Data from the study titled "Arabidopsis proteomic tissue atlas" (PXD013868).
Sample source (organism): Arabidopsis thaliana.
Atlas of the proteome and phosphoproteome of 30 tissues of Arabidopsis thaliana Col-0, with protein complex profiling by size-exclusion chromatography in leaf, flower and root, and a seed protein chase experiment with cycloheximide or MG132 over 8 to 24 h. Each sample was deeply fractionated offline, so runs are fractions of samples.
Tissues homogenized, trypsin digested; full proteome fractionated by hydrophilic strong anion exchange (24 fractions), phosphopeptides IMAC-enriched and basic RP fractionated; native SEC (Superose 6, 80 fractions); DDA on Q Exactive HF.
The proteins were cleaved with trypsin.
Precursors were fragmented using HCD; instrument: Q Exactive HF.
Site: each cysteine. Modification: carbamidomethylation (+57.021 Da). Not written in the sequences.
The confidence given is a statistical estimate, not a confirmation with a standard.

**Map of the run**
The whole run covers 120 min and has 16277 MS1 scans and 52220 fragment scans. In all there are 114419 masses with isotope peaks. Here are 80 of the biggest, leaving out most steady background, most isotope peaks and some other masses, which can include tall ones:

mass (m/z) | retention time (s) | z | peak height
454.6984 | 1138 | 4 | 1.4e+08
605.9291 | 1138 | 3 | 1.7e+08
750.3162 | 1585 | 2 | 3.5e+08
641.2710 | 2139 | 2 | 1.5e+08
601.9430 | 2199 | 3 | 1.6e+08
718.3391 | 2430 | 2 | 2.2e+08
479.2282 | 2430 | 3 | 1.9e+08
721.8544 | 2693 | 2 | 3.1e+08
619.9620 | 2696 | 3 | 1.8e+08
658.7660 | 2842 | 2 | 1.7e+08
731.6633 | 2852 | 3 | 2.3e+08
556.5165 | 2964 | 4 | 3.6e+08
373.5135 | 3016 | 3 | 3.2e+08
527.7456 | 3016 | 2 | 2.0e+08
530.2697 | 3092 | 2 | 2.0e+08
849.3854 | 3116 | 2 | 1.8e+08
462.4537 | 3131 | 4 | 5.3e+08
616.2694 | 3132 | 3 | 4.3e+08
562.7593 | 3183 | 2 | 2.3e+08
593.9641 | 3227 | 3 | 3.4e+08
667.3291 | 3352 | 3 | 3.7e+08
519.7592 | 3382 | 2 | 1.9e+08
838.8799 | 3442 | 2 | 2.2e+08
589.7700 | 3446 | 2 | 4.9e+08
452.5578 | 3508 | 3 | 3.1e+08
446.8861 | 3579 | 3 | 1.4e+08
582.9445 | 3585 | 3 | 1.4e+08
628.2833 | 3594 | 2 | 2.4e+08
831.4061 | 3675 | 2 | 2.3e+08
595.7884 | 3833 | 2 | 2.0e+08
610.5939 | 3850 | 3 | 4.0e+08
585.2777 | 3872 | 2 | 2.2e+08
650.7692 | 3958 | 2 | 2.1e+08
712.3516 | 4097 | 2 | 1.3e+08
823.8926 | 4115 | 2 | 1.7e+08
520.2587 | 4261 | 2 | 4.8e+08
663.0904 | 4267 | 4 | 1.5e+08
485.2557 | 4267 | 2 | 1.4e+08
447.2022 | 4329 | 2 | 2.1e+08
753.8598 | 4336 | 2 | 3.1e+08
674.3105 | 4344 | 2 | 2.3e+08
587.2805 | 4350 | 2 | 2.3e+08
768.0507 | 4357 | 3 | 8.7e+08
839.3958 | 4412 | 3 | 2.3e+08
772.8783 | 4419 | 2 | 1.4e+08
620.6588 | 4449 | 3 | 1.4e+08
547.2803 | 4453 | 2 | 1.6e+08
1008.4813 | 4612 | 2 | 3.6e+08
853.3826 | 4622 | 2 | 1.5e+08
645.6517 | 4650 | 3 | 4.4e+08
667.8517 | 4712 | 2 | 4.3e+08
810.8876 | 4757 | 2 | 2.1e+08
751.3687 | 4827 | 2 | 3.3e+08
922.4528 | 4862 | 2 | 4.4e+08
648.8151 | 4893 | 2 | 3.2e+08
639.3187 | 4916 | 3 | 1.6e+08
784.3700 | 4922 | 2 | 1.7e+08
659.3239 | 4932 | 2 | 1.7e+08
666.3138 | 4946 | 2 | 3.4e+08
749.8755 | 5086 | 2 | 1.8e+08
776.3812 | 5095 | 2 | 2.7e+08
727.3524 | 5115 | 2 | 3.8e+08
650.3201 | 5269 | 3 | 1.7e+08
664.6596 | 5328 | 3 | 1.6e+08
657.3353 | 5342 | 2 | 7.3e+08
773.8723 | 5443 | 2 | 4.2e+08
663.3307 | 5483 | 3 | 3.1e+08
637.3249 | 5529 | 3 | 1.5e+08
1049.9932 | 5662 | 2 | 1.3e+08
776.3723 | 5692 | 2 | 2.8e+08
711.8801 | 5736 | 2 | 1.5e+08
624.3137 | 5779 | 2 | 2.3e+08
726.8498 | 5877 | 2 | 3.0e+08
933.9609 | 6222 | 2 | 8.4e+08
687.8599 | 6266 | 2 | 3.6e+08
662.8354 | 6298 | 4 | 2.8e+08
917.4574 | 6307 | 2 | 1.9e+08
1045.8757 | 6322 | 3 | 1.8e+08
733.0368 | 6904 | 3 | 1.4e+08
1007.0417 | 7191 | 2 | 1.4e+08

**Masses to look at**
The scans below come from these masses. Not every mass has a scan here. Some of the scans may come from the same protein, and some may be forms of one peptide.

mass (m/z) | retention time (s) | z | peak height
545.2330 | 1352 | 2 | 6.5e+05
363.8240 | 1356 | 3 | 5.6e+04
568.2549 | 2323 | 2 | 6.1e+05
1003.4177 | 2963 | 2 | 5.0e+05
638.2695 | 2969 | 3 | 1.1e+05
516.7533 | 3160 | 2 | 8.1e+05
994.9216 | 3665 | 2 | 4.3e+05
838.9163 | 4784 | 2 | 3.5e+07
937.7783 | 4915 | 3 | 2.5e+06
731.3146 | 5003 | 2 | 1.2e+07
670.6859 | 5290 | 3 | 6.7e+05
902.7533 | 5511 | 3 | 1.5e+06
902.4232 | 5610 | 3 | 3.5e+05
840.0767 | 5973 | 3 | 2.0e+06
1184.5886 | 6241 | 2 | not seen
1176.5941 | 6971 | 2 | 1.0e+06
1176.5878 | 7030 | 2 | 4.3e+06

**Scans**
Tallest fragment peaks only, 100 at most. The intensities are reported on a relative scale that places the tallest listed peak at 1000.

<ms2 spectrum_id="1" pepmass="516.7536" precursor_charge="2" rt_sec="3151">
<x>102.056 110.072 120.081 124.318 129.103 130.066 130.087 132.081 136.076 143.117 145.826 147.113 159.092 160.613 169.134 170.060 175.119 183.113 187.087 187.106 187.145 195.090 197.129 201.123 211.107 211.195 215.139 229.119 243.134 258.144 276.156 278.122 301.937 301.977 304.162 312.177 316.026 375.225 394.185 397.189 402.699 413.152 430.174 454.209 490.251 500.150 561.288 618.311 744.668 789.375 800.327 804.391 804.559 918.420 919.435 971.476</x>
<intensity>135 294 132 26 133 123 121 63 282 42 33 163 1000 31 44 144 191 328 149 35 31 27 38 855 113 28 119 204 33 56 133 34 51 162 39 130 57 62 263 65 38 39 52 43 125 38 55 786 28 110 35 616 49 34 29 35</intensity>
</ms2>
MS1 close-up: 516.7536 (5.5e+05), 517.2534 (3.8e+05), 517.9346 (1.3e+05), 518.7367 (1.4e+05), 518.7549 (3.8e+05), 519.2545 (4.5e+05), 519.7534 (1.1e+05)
Peaks accounted for:
| m/z | ion |
|---|---|
| 147.113 | y1 +K |
| 276.156 | y2 +E |
| 375.225 | y3 +V |
| 490.251 | y4 +D |
| 561.288 | y5 +A |
| 618.311 | y6 +G |
| 804.391 | y7 +W |
| 402.699 | y7++ |
| 229.119 | b2 +EV |
| 129.103 | y1-H2O |
| 130.087 | y1-NH3 |
| 258.144 | y2-H2O |
| 394.185 | y7-NH3++ |
| 211.107 | b2-H2O |
| 397.189 | b3-H2O |
| 454.209 | b4-H2O |
| 102.056 | a1 |
| 201.123 | a2 |
| 430.174 | int. WGAD |
| 159.092 | imm W |
Assignment: EVWGADVEK
Chance of being right: 0.99

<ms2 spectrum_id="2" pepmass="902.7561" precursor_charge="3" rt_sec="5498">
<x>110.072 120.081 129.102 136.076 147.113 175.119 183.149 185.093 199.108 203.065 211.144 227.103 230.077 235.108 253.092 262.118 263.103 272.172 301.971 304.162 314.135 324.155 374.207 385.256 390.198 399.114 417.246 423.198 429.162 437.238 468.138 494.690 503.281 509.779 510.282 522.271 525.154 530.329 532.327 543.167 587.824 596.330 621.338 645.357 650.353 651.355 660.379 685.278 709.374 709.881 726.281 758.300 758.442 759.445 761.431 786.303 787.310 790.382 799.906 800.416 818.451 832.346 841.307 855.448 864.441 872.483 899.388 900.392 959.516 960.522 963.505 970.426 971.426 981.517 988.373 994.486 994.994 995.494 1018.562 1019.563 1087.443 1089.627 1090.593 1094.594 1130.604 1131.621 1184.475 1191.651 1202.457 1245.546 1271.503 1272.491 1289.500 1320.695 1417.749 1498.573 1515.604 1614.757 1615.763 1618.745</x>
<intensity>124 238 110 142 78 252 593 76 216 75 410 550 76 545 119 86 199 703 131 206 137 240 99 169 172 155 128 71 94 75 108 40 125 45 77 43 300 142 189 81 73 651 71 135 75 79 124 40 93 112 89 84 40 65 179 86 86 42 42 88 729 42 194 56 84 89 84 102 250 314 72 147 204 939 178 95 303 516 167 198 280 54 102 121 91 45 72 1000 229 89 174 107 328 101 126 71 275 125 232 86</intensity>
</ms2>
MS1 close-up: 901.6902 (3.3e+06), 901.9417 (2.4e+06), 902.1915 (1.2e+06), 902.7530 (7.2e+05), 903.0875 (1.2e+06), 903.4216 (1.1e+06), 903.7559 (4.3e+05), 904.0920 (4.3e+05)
Peaks accounted for:
| m/z | ion |
|---|---|
| 175.119 | y1 +R |
| 272.172 | y2 +P |
| 385.256 | y3 +L |
| 532.327 | y4 +F |
| 660.379 | y5 +Q |
| 761.431 | y6 +T |
| 818.451 | y7 +G |
| 981.517 | y8 +Y |
| 1094.594 | y9 +I |
| 1191.651 | y10 +P |
| 596.330 | y10++ |
| 1320.695 | y11 +E |
| 1417.749 | y12 +P |
| 709.374 | y12++ |
| 230.077 | b2 +ND |
| 726.281 | b7 |
| 841.307 | b8 +N(deam) |
| 988.373 | b9 +F |
| 494.690 | b9++ |
| 1087.443 | b10 +V |
| 1289.500 | b12 +DS |
| 1515.604 | b14 +PE |
| 758.300 | b14++ |
| 963.505 | y8-H2O |
| 1271.503 | b12-H2O |
| 1498.573 | b14-NH3 |
| 183.149 | int. PI-CO |
| 185.093 | int. SP |
| 199.108 | int. PE-CO |
| 203.065 | int. DS |
| 211.144 | int. PI |
| 227.103 | int. PE |
| 235.108 | int. N(deam)F-CO |
| 263.103 | int. N(deam)F |
| 314.135 | int. SPE |
| 324.155 | int. PEP |
| 374.207 | int. PIY |
| 429.162 | int. DSPE |
| 437.238 | int. PEPI |
| 110.072 | imm H |
| 120.081 | imm F |
| 136.076 | imm Y |
| 709.881 | y12++ 13C |
Assignment: NDNSHGTN(deam)FVDSPEPIYGTQFLPR
Chance of being right: 0.90
Not ruled out: NDN(deam)SHGTNFVDSPEPIYGTQFLPR, 0.05

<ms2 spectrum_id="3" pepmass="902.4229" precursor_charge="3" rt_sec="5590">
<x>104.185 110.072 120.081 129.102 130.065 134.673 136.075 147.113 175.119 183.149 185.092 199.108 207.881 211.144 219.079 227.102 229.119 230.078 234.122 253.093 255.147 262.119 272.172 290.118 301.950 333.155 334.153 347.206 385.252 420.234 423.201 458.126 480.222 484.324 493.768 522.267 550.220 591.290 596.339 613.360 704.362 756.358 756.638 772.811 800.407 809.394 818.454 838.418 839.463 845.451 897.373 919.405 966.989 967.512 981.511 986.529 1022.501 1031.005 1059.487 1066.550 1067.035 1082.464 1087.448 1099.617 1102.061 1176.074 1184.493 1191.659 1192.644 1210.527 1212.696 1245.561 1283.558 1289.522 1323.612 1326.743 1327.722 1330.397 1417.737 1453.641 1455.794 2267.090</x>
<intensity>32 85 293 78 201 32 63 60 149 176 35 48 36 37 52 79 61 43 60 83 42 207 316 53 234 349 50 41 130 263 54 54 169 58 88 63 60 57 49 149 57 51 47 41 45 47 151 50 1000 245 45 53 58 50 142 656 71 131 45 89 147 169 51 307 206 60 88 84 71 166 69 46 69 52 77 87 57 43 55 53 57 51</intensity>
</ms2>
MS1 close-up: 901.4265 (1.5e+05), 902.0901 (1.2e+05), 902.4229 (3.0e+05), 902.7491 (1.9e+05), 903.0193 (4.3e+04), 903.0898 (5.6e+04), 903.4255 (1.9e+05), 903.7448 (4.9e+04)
Compared with scan 2, this peptide measures about 1.00 Da lighter. Shared peaks include scan 2's y1, y2, y3, y7, y8, y10, y10++ and y12.
Peaks accounted for:
| m/z | ion |
|---|---|
| 175.119 | y1 +R |
| 272.172 | y2 +P |
| 385.252 | y3 +L |
| 818.454 | y7 |
| 981.511 | y8 +Y |
| 1191.659 | y10 +PI |
| 596.339 | y10++ |
| 1417.737 | y12 +PE |
| 230.078 | b2 +ND |
| 255.147 | y2-NH3 |
| 110.072 | imm H |
| 120.081 | imm F |
| 136.075 | imm Y |
Assignment: NDNSHGTNFVDSPEPIYGTQFLPR
Chance of being right: 0.90

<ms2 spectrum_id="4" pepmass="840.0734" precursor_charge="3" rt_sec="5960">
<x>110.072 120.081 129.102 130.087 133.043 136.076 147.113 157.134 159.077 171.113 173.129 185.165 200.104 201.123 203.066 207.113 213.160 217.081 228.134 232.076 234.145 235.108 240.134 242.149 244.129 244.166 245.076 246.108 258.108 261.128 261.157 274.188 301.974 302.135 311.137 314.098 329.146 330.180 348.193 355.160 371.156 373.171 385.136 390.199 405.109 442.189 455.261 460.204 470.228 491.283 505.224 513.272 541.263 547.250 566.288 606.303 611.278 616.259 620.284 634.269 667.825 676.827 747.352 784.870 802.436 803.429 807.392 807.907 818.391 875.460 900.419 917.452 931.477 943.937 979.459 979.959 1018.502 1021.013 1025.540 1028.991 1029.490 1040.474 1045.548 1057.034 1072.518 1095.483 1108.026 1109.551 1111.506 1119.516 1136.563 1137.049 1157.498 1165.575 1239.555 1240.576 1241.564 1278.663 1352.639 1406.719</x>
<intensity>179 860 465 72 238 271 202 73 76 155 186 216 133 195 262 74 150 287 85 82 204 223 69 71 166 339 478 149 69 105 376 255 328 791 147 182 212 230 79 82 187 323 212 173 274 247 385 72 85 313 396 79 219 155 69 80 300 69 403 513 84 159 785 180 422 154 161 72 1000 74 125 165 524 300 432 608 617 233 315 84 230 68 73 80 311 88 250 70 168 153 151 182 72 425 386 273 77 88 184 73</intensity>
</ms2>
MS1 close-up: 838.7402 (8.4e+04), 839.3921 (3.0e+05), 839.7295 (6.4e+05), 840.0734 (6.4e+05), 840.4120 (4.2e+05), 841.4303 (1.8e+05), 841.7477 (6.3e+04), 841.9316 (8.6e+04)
Peaks accounted for:
| m/z | ion |
|---|---|
| 147.113 | y1 +K |
| 261.157 | y2 +N |
| 390.199 | y3 +E |
| 505.224 | y4 +D |
| 634.269 | y5 +E |
| 747.352 | y6 +L |
| 818.391 | y7 +A |
| 931.477 | y8 +L |
| 1018.502 | y9 +S |
| 1165.575 | y10 +F |
| 1278.663 | y11 +L |
| 1406.719 | y13 +GA |
| 1136.563 | y21++ |
| 246.108 | b3 +SGT |
| 1040.474 | b10 |
| 1111.506 | b11 +A |
| 1239.555 | b13 +GA |
| 620.284 | b13++ |
| 1352.639 | b14 +L |
| 676.827 | b14++ |
| 129.102 | y1-H2O |
| 130.087 | y1-NH3 |
| 244.129 | y2-NH3 |
| 373.171 | y3-NH3 |
| 616.259 | y5-H2O |
| 329.146 | b4-H2O |
| 547.250 | b11-H2O++ |
| 611.278 | b13-H2O++ |
| 667.825 | b14-H2O++ |
| 784.870 | b16-H2O++ |
| 159.077 | int. GT |
| 171.113 | int. VA |
| 173.129 | int. SL-CO |
| 200.104 | int. AQ |
| 201.123 | int. SL |
| 207.113 | int. FS-CO |
| 217.081 | int. ED-CO |
| 228.134 | int. VAG |
| 235.108 | int. FS |
| 242.149 | int. GAL |
| 245.076 | int. ED |
| 258.108 | int. QE |
| 302.135 | int. TEA |
| 330.180 | int. LFS-H2O |
| 348.193 | int. LFS |
| 110.072 | imm H |
| 120.081 | imm F |
Assignment: SGTTEAQEHVAGALFSLALEDENK selected as M+1
Chance of being right: 0.99

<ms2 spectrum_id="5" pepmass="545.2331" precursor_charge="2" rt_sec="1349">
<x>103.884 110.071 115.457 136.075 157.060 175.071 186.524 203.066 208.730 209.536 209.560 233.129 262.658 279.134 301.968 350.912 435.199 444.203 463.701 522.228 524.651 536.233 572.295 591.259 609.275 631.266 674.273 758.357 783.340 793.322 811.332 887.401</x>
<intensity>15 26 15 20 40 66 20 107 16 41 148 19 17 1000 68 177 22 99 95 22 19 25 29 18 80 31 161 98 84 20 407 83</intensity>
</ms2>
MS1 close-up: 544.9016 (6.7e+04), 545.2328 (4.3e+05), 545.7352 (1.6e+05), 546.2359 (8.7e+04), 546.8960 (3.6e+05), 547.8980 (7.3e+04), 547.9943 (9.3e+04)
Peaks accounted for:
| m/z | ion |
|---|---|
| 279.134 | y2 +PY |
| 572.295 | y4 +RH |
| 758.357 | y6 +GE |
| 887.401 | y7 +E |
| 444.203 | y7++ |
| 203.066 | b2 +SD |
| 674.273 | b6 |
| 811.332 | b7 +H |
| 435.199 | y7-H2O++ |
| 793.322 | b7-H2O |
| 175.071 | a2 |
| 783.340 | a7 |
| 536.233 | precursor-H2O++ |
| 110.071 | imm H |
| 136.075 | imm Y |
Assignment: SDEGERHPY
Chance of being right: 0.99

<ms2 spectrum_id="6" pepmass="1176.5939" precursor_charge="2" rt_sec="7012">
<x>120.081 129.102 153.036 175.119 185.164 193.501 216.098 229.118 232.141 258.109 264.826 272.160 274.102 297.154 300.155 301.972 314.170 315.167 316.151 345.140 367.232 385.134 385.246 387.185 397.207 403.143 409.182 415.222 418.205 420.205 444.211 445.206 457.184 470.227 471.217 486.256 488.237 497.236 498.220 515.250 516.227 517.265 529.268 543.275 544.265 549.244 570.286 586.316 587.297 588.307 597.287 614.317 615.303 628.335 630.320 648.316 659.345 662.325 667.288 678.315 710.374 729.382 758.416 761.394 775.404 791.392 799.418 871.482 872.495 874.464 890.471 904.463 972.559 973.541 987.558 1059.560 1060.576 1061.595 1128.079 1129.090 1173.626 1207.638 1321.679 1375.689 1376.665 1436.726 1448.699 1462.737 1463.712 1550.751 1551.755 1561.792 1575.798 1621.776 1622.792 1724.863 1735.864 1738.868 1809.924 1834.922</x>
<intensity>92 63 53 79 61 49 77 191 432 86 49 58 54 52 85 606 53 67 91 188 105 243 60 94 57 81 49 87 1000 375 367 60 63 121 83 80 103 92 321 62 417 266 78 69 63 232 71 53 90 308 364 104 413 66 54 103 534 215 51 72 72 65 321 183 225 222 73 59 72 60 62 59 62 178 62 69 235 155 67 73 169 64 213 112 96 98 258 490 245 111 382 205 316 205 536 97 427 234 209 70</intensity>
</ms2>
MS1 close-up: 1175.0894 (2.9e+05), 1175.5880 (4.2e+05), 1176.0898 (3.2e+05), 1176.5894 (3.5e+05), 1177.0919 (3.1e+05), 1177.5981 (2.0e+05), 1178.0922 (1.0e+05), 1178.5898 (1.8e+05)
Peaks accounted for:
| m/z | ion |
|---|---|
| 175.119 | y1 +R |
| 232.141 | y2 +G |
| 420.205 | y4 +GM |
| 549.244 | y5 +E |
| 662.325 | y6 +L |
| 775.404 | y7 +I |
| 874.464 | y8 +V |
| 987.558 | y9 +L |
| 1173.626 | y11 +AD |
| 1375.689 | y13 +SD |
| 1462.737 | y14 +S |
| 1575.798 | y15 +L |
| 1738.868 | y16 +Y |
| 1809.924 | y17 +A |
| 315.167 | b3 +VSQ |
| 444.211 | b4 +E |
| 543.275 | b5 +V |
| 614.317 | b6 +A |
| 890.471 | b8 +YL |
| 297.154 | b3-H2O |
| 597.287 | b6-NH3 |
| 586.316 | a6 |
| 274.102 | int. SDA |
| 300.155 | int. EVA |
| 345.140 | int. SQE |
Assignment: VSQEVAYLSSDADLVILEGMGR
Chance of being right: 0.99

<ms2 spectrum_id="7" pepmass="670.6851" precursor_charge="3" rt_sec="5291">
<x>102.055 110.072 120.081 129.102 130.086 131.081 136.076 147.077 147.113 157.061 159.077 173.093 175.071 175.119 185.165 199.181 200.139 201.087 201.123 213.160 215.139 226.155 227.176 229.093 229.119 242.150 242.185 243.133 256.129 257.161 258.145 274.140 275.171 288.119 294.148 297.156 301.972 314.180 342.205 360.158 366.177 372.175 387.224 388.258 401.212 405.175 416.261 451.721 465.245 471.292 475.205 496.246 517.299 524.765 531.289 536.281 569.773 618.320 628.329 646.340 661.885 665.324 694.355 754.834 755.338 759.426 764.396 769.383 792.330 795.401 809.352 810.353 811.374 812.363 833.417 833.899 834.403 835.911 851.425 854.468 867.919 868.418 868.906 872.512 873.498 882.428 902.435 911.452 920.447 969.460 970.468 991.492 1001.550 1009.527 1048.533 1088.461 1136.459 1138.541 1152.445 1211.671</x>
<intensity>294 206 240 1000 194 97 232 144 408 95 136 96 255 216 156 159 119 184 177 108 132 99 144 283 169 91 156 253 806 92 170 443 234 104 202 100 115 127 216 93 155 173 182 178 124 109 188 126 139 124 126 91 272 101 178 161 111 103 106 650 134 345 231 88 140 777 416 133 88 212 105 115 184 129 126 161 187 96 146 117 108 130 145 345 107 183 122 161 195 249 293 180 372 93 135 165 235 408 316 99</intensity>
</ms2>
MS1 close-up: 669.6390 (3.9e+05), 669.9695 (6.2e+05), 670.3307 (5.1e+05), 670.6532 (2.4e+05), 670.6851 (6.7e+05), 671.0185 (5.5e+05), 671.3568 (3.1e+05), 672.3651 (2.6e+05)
Peaks accounted for:
| m/z | ion |
|---|---|
| 147.113 | y1 +K |
| 275.171 | y2 +Q |
| 388.258 | y3 +I |
| 517.299 | y4 +E |
| 646.340 | y5 +E |
| 759.426 | y6 +L |
| 872.512 | y7 +L |
| 1001.550 | y8 +E |
| 229.119 | b2 +EV |
| 366.177 | b3 +H |
| 465.245 | b4 +V |
| 536.281 | b5 +A |
| 665.324 | b6 +E |
| 764.396 | b7 +V |
| 851.425 | b8 +S |
| 1138.541 | b11 +SAE |
| 569.773 | b11++ |
| 129.102 | y1-H2O |
| 130.086 | y1-NH3 |
| 257.161 | y2-H2O |
| 258.145 | y2-NH3 |
| 628.329 | y5-H2O |
| 833.417 | b8-H2O |
| 920.447 | b9-H2O |
| 991.492 | b10-H2O |
| 496.246 | b10-H2O++ |
| 102.055 | a1 |
| 201.123 | a2 |
| 256.129 | int. VSS-H2O |
| 274.140 | int. VSS |
| 288.119 | int. SAE |
| 372.175 | int. LEE |
| 110.072 | imm H |
Assignment: EVHVAEVSSAELLEEIQK
Chance of being right: 0.99
Looks chimeric with: QHEGDLEASASSTYDLQR (3+, m/z 669.64): y1 175.119, y3 416.261, y4 531.289, y5 694.355, y6 795.401, y7 882.428, y8 969.460

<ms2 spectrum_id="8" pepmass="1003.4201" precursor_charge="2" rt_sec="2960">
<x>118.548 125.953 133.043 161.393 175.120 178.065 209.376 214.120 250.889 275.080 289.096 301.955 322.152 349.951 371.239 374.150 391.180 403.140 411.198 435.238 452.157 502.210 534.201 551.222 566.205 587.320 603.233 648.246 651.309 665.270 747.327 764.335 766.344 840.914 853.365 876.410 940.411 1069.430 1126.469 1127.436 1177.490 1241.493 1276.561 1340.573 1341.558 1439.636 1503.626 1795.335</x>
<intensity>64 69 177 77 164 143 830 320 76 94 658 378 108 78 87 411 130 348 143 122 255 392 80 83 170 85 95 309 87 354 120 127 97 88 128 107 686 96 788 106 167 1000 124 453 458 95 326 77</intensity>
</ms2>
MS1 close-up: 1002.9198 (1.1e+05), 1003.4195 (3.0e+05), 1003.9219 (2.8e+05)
Peaks accounted for:
| m/z | ion |
|---|---|
| 175.120 | y1 +R |
| 322.152 | y2 +M(ox) |
| 435.238 | y3 +L |
| 651.309 | y5 +TD |
| 766.344 | y6 +D |
| 853.365 | y7 +S |
| 940.411 | y8 +S |
| 1069.430 | y9 +E |
| 1126.469 | y10 +G |
| 1241.493 | y11 +D |
| 1340.573 | y12 +V |
| 1503.626 | y13 +Y |
| 214.120 | b2 +VN |
| 374.150 | b3 +C |
| 502.210 | b4 +Q |
| 665.270 | b5 +Y |
| 764.335 | b6 +V |
| 371.239 | y3-CH4SO |
| 876.410 | y8-CH4SO |
| 1177.490 | y11-CH4SO |
| 1276.561 | y12-CH4SO |
| 1439.636 | y13-CH4SO |
| 648.246 | b5-NH3 |
| 747.327 | b6-NH3 |
| 275.080 | int. NC |
| 289.096 | int. CQ |
| 403.140 | int. NCQ |
| 452.157 | int. CQY |
| 566.205 | int. NCQY |
| 133.043 | imm C(cam) |
Assignment: VNCQYVDGESSDTDLM(ox)R selected as M+1
Chance of being right: 0.99

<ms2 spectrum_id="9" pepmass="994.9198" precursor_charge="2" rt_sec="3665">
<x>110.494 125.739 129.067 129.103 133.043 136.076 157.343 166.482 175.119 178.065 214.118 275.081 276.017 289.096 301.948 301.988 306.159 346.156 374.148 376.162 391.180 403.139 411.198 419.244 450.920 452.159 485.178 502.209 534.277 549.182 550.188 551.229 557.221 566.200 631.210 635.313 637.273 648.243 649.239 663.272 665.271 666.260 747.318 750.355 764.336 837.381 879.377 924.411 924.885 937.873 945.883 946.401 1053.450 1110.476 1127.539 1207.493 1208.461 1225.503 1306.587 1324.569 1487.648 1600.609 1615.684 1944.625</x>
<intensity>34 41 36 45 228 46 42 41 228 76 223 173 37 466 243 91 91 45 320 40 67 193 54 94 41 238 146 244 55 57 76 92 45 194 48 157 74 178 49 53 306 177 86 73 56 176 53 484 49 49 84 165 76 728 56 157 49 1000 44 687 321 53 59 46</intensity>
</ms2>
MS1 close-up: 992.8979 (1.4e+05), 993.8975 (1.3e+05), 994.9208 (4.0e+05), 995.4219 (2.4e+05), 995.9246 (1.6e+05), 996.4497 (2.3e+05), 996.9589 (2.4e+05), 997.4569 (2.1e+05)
Peaks accounted for:
| m/z | ion |
|---|---|
| 175.119 | y1 +R |
| 306.159 | y2 +M |
| 419.244 | y3 +L |
| 534.277 | y4 +D |
| 635.313 | y5 +T |
| 750.355 | y6 +D |
| 837.381 | y7 +S |
| 924.411 | y8 +S |
| 1053.450 | y9 +E |
| 1110.476 | y10 +G |
| 1225.503 | y11 +D |
| 1324.569 | y12 +V |
| 1487.648 | y13 +Y |
| 1615.684 | y14 +Q |
| 214.118 | b2 +VN |
| 374.148 | b3 +C |
| 502.209 | b4 +Q |
| 665.271 | b5 +Y |
| 764.336 | b6 +V |
| 879.377 | b7 +D |
| 1207.493 | y11-H2O |
| 1208.461 | y11-NH3 |
| 485.178 | b4-NH3 |
| 648.243 | b5-NH3 |
| 747.318 | b6-NH3 |
| 346.156 | a3 |
| 637.273 | a5 |
| 275.081 | int. NC |
| 289.096 | int. CQ |
| 403.139 | int. NCQ |
| 452.159 | int. CQY |
| 551.229 | int. CQYV |
| 566.200 | int. NCQY |
| 133.043 | imm C(cam) |
| 136.076 | imm Y |
Assignment: VNCQYVDGESSDTDLMR
Chance of being right: 0.99

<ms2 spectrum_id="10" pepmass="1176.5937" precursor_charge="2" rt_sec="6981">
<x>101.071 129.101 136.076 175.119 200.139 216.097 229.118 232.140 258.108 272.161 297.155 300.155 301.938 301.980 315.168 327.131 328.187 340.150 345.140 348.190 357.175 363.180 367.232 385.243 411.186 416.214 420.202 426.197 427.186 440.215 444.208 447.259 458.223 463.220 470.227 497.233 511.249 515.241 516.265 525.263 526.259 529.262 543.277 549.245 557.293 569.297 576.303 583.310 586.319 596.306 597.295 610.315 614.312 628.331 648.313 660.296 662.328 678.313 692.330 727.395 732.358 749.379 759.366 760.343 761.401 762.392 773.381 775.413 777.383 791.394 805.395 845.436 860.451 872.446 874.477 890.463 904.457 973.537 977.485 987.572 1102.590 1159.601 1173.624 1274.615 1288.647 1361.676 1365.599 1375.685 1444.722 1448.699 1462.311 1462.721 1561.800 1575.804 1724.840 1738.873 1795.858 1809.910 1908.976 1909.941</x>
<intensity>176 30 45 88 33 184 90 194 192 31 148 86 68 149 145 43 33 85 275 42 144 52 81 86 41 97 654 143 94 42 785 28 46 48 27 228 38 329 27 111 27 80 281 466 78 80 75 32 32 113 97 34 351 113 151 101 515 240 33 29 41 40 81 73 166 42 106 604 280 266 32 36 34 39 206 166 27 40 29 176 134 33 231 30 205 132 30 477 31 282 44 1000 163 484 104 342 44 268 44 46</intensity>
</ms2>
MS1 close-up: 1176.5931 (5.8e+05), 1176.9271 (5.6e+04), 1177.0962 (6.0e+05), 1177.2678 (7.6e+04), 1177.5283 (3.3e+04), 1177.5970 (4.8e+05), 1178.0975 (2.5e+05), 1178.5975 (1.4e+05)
Same precursor as scan 6. Shared peaks include that scan's y8, y9, y11, y13, y14, y15, y16 and y17.
Peaks accounted for:
| m/z | ion |
|---|---|
| 175.119 | y1 +R |
| 232.140 | y2 +G |
| 363.180 | y3 +M |
| 420.202 | y4 +G |
| 549.245 | y5 +E |
| 662.328 | y6 +L |
| 775.413 | y7 +I |
| 874.477 | y8 +V |
| 987.572 | y9 +L |
| 1102.590 | y10 +D |
| 1173.624 | y11 +A |
| 1288.647 | y12 +D |
| 1375.685 | y13 +S |
| 1462.721 | y14 +S |
| 1575.804 | y15 +L |
| 1738.873 | y16 +Y |
| 1809.910 | y17 +A |
| 1908.976 | y18 +V |
| 315.168 | b3 +VSQ |
| 444.208 | b4 +E |
| 543.277 | b5 +V |
| 614.312 | b6 +A |
| 777.383 | b7 +Y |
| 890.463 | b8 +L |
| 977.485 | b9 +S |
| 1365.599 | b13 |
| 1444.722 | y14-H2O |
| 297.155 | b3-H2O |
| 426.197 | b4-H2O |
| 427.186 | b4-NH3 |
| 525.263 | b5-H2O |
| 526.259 | b5-NH3 |
| 596.306 | b6-H2O |
| 597.295 | b6-NH3 |
| 759.366 | b7-H2O |
| 760.343 | b7-NH3 |
| 872.446 | b8-H2O |
| 416.214 | a4 |
| 586.319 | a6 |
| 749.379 | a7 |
| 216.097 | int. SQ |
| 229.118 | int. EV |
| 258.108 | int. QE |
| 300.155 | int. EVA |
| 327.131 | int. SQE-H2O |
| 328.187 | int. DLV |
| 345.140 | int. SQE |
| 348.190 | int. AYL |
| 357.175 | int. QEV |
| 447.259 | int. VAYL |
| 463.220 | int. EVAY |
| 101.071 | imm Q |
| 136.076 | imm Y |
Assignment: VSQEVAYLSSDADLVILEGMGR
Chance of being right: 0.99

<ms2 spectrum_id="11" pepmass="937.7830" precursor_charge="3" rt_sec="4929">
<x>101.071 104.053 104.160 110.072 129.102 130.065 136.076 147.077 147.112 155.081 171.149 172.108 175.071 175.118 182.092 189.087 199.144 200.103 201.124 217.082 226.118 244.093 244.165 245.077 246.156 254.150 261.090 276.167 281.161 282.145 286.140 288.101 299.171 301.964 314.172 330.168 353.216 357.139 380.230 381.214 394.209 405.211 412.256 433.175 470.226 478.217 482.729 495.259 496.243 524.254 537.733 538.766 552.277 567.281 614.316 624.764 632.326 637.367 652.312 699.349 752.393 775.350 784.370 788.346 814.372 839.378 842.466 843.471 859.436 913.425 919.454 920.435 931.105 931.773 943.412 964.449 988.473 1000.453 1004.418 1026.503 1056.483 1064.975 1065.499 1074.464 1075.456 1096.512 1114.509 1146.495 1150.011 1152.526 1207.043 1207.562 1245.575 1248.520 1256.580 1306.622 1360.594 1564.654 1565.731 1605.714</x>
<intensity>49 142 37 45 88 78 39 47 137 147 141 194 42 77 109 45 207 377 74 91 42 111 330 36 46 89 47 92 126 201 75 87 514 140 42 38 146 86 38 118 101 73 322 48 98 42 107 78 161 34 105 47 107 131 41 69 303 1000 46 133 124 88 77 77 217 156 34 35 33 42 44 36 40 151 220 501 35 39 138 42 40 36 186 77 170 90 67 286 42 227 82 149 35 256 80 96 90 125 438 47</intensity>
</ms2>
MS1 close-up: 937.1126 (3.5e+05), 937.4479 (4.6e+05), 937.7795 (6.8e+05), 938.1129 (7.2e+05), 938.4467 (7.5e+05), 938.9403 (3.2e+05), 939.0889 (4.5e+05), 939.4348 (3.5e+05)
Peaks accounted for:
| m/z | ion |
|---|---|
| 147.112 | y1 +K |
| 244.165 | y2 +P |
| 412.256 | y4 +PA |
| 637.367 | y6 +PQ |
| 752.393 | y7 +D |
| 1605.714 | y15 |
| 1000.453 | y19++ |
| 1064.975 | y20++ +E |
| 1114.509 | y21++ +V |
| 1207.562 | y23++ +DA |
| 1306.622 | y25++ +VV |
| 200.103 | b2 +QA |
| 299.171 | b3 +V |
| 632.326 | b13++ |
| 129.102 | y1-H2O |
| 182.092 | b2-H2O |
| 281.161 | b3-H2O |
| 282.145 | b3-NH3 |
| 380.230 | b4-H2O |
| 381.214 | b4-NH3 |
| 495.259 | b5-H2O |
| 496.243 | b5-NH3 |
| 567.281 | b6-NH3 |
| 652.312 | b14-NH3++ |
| 101.071 | a1 |
| 172.108 | a2 |
| 931.773 | precursor-H2O+++ |
| 171.149 | int. VV-CO |
| 189.087 | int. ES-CO |
| 199.144 | int. VV |
| 217.082 | int. ES |
| 226.118 | int. PQ |
| 286.140 | int. VDA |
| 314.172 | int. VVD |
| 394.209 | int. PQPA |
| 110.072 | imm H |
| 136.076 | imm Y |
Assignment: QAVVDAVESGHIGGYSGDVW(diox)DPQPAPK
Chance of being right: 0.80
Not ruled out: none of these, 0.20

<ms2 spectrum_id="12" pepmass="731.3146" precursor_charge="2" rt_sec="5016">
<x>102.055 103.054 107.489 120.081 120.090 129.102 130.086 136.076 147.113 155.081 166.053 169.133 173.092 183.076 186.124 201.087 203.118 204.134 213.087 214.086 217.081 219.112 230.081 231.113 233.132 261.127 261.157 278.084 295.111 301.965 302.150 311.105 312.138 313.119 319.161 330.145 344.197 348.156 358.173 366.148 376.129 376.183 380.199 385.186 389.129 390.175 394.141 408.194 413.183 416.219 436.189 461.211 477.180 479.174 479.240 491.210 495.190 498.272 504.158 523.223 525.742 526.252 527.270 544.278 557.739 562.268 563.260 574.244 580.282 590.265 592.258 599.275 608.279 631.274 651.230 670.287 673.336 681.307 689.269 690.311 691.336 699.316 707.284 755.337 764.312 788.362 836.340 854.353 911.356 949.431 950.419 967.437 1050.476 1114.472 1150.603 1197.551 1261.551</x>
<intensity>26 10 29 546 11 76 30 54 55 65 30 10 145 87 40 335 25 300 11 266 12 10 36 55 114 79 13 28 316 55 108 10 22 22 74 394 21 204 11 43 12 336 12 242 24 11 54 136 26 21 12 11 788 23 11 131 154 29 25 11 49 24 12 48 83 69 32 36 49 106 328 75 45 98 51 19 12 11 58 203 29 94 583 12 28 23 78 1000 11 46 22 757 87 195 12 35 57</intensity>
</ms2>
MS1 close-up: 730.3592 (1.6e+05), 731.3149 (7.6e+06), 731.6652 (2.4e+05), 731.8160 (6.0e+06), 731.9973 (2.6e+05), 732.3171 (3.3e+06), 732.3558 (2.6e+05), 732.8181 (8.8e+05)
Peaks accounted for:
| m/z | ion |
|---|---|
| 147.113 | y1 +K |
| 204.134 | y2 +G |
| 319.161 | y3 +D |
| 376.183 | y4 +G |
| 491.210 | y5 +D |
| 592.258 | y6 +T |
| 707.284 | y7 +D |
| 854.353 | y8 +F |
| 967.437 | y9 +L |
| 1114.472 | y10 +M(ox) |
| 557.739 | y10++ |
| 1261.551 | y11 +F |
| 631.274 | y11++ |
| 201.087 | b2 +EA |
| 348.156 | b3 +F |
| 495.190 | b4 +M(ox) |
| 608.279 | b5 +L |
| 755.337 | b6 +F |
| 129.102 | y1-H2O |
| 130.086 | y1-NH3 |
| 186.124 | y2-H2O |
| 358.173 | y4-H2O |
| 574.244 | y6-H2O |
| 689.269 | y7-H2O |
| 836.340 | y8-H2O |
| 949.431 | y9-H2O |
| 950.419 | y9-NH3 |
| 1050.476 | y10-CH4SO |
| 525.742 | y10-CH4SO++ |
| 599.275 | y11-CH4SO++ |
| 183.076 | b2-H2O |
| 330.145 | b3-H2O |
| 477.180 | b4-H2O |
| 544.278 | b5-CH4SO |
| 590.265 | b5-H2O |
| 102.055 | a1 |
| 173.092 | a2 |
| 580.282 | a5 |
| 699.316 | precursor-CH4SO++ |
| 217.081 | int. DT |
| 219.112 | int. AF |
| 233.132 | int. M(ox)L-CO |
| 261.127 | int. M(ox)L |
| 295.111 | int. FM(ox) |
| 366.148 | int. AFM(ox) |
| 389.129 | int. DTDG |
| 408.194 | int. FM(ox)L |
| 479.174 | int. FDTD |
| 523.223 | int. M(ox)LFD |
| 120.081 | imm F |
Assignment: EAFM(ox)LFDTDGDGK
Chance of being right: 0.99

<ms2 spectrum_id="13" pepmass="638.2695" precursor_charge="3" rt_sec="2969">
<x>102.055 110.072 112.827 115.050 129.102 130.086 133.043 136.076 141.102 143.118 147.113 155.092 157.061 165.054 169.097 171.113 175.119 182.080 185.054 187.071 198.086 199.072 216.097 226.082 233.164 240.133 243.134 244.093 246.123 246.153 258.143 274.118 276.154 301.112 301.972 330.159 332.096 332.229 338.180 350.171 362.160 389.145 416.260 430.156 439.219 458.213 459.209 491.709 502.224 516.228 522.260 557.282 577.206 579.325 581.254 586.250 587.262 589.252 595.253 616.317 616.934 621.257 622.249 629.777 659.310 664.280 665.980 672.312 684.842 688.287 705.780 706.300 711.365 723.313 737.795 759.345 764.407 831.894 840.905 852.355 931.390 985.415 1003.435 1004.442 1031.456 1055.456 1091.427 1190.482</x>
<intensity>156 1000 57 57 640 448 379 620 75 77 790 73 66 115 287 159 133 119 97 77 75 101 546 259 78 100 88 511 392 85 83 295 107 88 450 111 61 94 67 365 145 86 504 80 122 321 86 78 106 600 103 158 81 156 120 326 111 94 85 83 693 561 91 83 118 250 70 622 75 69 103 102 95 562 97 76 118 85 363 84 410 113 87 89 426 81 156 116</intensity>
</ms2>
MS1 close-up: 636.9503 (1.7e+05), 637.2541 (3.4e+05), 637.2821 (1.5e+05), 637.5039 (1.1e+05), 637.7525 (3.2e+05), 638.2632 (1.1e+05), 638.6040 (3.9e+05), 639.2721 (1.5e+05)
Peaks accounted for:
| m/z | ion |
|---|---|
| 147.113 | y1 +K |
| 276.154 | y2 +E |
| 439.219 | y3 +Y |
| 586.250 | y4 +M(ox) |
| 723.313 | y5 +H |
| 362.160 | y5++ |
| 491.709 | y7++ +CV |
| 621.257 | y10++ +SGD |
| 458.213 | b3 +RWD |
| 557.282 | b4 +V |
| 672.312 | b5 +D |
| 759.345 | b6 +S |
| 931.390 | b8 +GD |
| 1091.427 | b9 +C |
| 1190.482 | b10 +V |
| 664.280 | b11++ +H |
| 737.795 | b12++ +M(ox) |
| 129.102 | y1-H2O |
| 130.086 | y1-NH3 |
| 258.143 | y2-H2O |
| 659.310 | y5-CH4SO |
| 706.300 | y5-NH3 |
| 330.159 | y5-CH4SO++ |
| 589.252 | y10-CH4SO++ |
| 616.934 | precursor-CH4SO+++ |
| 577.206 | int. HM(ox)YE |
| 102.055 | imm E |
| 110.072 | imm H |
| 133.043 | imm C(cam) |
| 136.076 | imm Y |
Assignment: RWDVDSGDCVHM(ox)YEK
Chance of being right: 0.99

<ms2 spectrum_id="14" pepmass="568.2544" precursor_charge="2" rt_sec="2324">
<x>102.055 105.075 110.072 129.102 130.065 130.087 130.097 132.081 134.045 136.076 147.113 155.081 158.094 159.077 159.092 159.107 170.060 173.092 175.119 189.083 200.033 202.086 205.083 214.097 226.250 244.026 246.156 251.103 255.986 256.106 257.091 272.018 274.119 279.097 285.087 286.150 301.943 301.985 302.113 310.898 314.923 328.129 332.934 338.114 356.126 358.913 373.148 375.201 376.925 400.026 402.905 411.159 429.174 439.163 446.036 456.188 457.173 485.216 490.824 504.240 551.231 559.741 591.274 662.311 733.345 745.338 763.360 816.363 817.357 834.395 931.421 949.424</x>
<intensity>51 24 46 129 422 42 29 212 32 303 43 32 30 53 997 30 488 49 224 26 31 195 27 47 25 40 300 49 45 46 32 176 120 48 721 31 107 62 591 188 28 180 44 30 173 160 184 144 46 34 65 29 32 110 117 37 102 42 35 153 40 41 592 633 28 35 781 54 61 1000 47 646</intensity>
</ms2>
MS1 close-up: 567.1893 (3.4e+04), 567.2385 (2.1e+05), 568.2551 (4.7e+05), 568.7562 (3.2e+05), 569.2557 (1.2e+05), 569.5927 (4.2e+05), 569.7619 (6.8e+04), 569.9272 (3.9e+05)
Peaks accounted for:
| m/z | ion |
|---|---|
| 175.119 | y1 +R |
| 246.156 | y2 +A |
| 375.201 | y3 +E |
| 504.240 | y4 +E |
| 591.274 | y5 +S |
| 662.311 | y6 +A |
| 763.360 | y7 +T |
| 834.395 | y8 +A |
| 949.424 | y9 +D |
| 302.113 | b2 +WD |
| 373.148 | b3 +A |
| 158.094 | y1-NH3 |
| 931.421 | y9-H2O |
| 456.188 | b4-H2O |
| 274.119 | a2 |
| 559.741 | precursor-NH3++ |
| 155.081 | int. AT-H2O |
| 159.077 | int. AS |
| 173.092 | int. AT |
| 102.055 | imm E |
| 159.092 | imm W |
Assignment: WDATASEEAR
Chance of being right: 0.99

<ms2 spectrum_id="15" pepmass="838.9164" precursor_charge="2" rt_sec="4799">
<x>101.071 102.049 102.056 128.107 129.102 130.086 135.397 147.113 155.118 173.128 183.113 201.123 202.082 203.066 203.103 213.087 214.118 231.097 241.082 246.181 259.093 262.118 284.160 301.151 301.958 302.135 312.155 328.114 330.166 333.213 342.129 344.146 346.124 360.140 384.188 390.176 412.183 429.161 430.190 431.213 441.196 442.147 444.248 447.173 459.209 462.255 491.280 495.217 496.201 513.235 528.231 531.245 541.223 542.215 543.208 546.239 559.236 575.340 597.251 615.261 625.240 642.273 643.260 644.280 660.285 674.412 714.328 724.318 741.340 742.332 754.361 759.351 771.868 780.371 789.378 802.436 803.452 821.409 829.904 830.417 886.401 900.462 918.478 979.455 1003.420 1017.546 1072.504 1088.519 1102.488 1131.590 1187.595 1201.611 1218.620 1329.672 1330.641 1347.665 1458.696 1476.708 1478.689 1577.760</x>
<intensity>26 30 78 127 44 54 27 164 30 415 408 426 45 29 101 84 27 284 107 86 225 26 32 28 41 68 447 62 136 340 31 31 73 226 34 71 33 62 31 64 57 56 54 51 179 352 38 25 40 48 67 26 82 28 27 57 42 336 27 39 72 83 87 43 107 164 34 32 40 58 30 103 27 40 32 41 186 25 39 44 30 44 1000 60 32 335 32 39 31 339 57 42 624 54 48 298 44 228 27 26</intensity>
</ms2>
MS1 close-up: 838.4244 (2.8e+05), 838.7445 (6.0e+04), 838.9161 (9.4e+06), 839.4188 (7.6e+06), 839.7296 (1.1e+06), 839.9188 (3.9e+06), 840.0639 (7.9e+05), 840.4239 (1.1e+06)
Peaks accounted for:
| m/z | ion |
|---|---|
| 147.113 | y1 +K |
| 246.181 | y2 +V |
| 333.213 | y3 +S |
| 462.255 | y4 +E |
| 575.340 | y5 +I |
| 674.412 | y6 +V |
| 803.452 | y7 +E |
| 918.478 | y8 +D |
| 1017.546 | y9 +V |
| 1131.590 | y10 +N |
| 1218.620 | y11 +S |
| 1347.665 | y12 +E |
| 1476.708 | y13 +E |
| 1577.760 | y14 +T |
| 789.378 | y14++ |
| 201.123 | b2 +VT |
| 330.166 | b3 +E |
| 459.209 | b4 +E |
| 546.239 | b5 +S |
| 660.285 | b6 +N |
| 759.351 | b7 +V |
| 1003.420 | b9 +DE |
| 1102.488 | b10 +V |
| 129.102 | y1-H2O |
| 130.086 | y1-NH3 |
| 444.248 | y4-H2O |
| 900.462 | y8-H2O |
| 1330.641 | y12-NH3 |
| 1458.696 | y13-H2O |
| 780.371 | y14-H2O++ |
| 183.113 | b2-H2O |
| 312.155 | b3-H2O |
| 441.196 | b4-H2O |
| 528.231 | b5-H2O |
| 642.273 | b6-H2O |
| 643.260 | b6-NH3 |
| 741.340 | b7-H2O |
| 742.332 | b7-NH3 |
| 173.128 | a2 |
| 431.213 | a4 |
| 829.904 | precursor-H2O++ |
| 202.082 | int. SN |
| 203.103 | int. TE-CO |
| 213.087 | int. TE-H2O |
| 214.118 | int. NV |
| 231.097 | int. TE |
| 241.082 | int. EE-H2O |
| 259.093 | int. EE |
| 301.151 | int. SNV |
| 328.114 | int. EES-H2O |
| 342.129 | int. TEE-H2O |
| 344.146 | int. VDE |
| 346.124 | int. EES |
| 360.140 | int. TEE |
| 430.190 | int. ESNV |
| 447.173 | int. TEES |
| 102.056 | imm E |
Assignment: VTEESNVDEVIESVK
Chance of being right: 0.99

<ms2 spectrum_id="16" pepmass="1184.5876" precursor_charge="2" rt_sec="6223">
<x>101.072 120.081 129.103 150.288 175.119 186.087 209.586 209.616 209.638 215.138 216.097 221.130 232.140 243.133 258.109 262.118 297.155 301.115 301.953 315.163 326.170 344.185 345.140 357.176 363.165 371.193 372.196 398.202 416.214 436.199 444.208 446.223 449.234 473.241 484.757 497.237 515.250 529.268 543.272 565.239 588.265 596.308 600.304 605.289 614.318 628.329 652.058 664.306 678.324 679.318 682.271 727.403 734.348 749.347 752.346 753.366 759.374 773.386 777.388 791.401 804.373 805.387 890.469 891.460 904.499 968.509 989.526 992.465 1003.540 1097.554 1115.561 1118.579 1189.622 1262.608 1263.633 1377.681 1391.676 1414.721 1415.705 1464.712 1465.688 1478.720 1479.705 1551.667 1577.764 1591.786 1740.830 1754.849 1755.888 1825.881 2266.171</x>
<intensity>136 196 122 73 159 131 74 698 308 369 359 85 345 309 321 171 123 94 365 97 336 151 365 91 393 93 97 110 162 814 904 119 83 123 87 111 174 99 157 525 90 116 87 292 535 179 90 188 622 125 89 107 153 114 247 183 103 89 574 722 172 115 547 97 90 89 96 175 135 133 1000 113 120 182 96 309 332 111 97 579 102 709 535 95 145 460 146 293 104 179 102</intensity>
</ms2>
Compared with scan 6, this peptide measures about 15.99 Da heavier. The peaks in common include scan 6's b3, b4, b5, b6, b8, y1 and y2. Moved by the same mass: that scan's y4 to 436.199, y5 to 565.239, y6 to 678.324, y7 to 791.401, y11 to 1189.622.
Peaks accounted for:
| m/z | ion |
|---|---|
| 175.119 | y1 +R |
| 232.140 | y2 +G |
| 436.199 | y4 +GM(ox) |
| 565.239 | y5 +E |
| 678.324 | y6 +L |
| 791.401 | y7 +I |
| 1118.579 | y10 +DLV |
| 1189.622 | y11 +A |
| 1391.676 | y13 +SD |
| 1591.786 | y15 +LS |
| 1754.849 | y16 +Y |
| 1825.881 | y17 +A |
| 315.163 | b3 +VSQ |
| 444.208 | b4 +E |
| 543.272 | b5 +V |
| 614.318 | b6 +A |
| 777.388 | b7 +Y |
| 890.469 | b8 +L |
| 1478.720 | b14 |
| 1577.764 | b15 +V |
| 372.196 | y4-CH4SO |
| 727.403 | y7-CH4SO |
| 773.386 | y7-H2O |
| 1414.721 | y14-CH4SO |
| 297.155 | b3-H2O |
| 596.308 | b6-H2O |
| 759.374 | b7-H2O |
| 416.214 | a4 |
| 215.138 | int. LE-CO |
| 216.097 | int. SQ |
| 243.133 | int. LE |
| 258.109 | int. QE |
| 345.140 | int. SQE |
| 357.176 | int. QEV |
| 101.072 | imm Q |
Assignment: VSQEVAYLSSDADLVILEGM(ox)GR
Chance of being right: 0.99

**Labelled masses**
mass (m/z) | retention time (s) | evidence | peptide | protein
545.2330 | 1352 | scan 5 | SDEGERHPY | a variant or close relative of Gb|AAD26879.1 (Q9FG63)
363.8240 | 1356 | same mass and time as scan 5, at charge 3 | SDEGERHPY | a variant or close relative of Gb|AAD26879.1 (Q9FG63)
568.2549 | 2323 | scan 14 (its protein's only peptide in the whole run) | WDATASEEAR | EXO70D1 (rests on one peptide)
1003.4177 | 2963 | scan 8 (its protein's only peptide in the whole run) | VNCQYVDGESSDTDLM(ox)R selected as M+1 | hypothetical protein (A0A7G2F3A7) (rests on one peptide)
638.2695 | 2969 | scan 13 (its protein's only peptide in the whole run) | RWDVDSGDCVHM(ox)YEK | WDR26 (rests on one peptide)
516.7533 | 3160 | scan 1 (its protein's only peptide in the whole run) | EVWGADVEK | At3g02490 (rests on one peptide)
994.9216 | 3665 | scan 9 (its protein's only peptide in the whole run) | VNCQYVDGESSDTDLMR | hypothetical protein (A0A7G2F3A7) (rests on one peptide)
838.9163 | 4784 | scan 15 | VTEESNVDEVIESVK | Gb|AAD26879.1 (Q9FG63)
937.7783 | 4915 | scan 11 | QAVVDAVESGHIGGYSGDVW(diox)DPQPAPK (uncertain) | FDH1, if the peptide is right
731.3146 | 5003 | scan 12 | EAFM(ox)LFDTDGDGK | CML13 (or a close relative)
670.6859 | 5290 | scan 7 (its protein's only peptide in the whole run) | EVHVAEVSSAELLEEIQK | PHD-finger and DNA binding domain-containing protein (F4K0Y2) (rests on one peptide)
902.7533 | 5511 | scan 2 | NDNSHGTN(deam)FVDSPEPIYGTQFLPR (site uncertain) | SIR
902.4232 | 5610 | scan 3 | NDNSHGTNFVDSPEPIYGTQFLPR | SIR
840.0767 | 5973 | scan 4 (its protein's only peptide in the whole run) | SGTTEAQEHVAGALFSLALEDENK selected as M+1 | PUB41 (rests on one peptide)
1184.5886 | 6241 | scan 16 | VSQEVAYLSSDADLVILEGM(ox)GR | Damage-control phosphatase ARMT1-like metal-binding domain-containing protein (A0A654FVS7)
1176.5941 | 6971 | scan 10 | VSQEVAYLSSDADLVILEGMGR | Damage-control phosphatase ARMT1-like metal-binding domain-containing protein (A0A654FVS7)
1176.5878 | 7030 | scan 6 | VSQEVAYLSSDADLVILEGMGR | Damage-control phosphatase ARMT1-like metal-binding domain-containing protein (A0A654FVS7)

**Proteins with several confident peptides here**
- Scans 5 and 15: 2 peptides of Gb|AAD26879.1 (Q9FG63) or of its close relatives.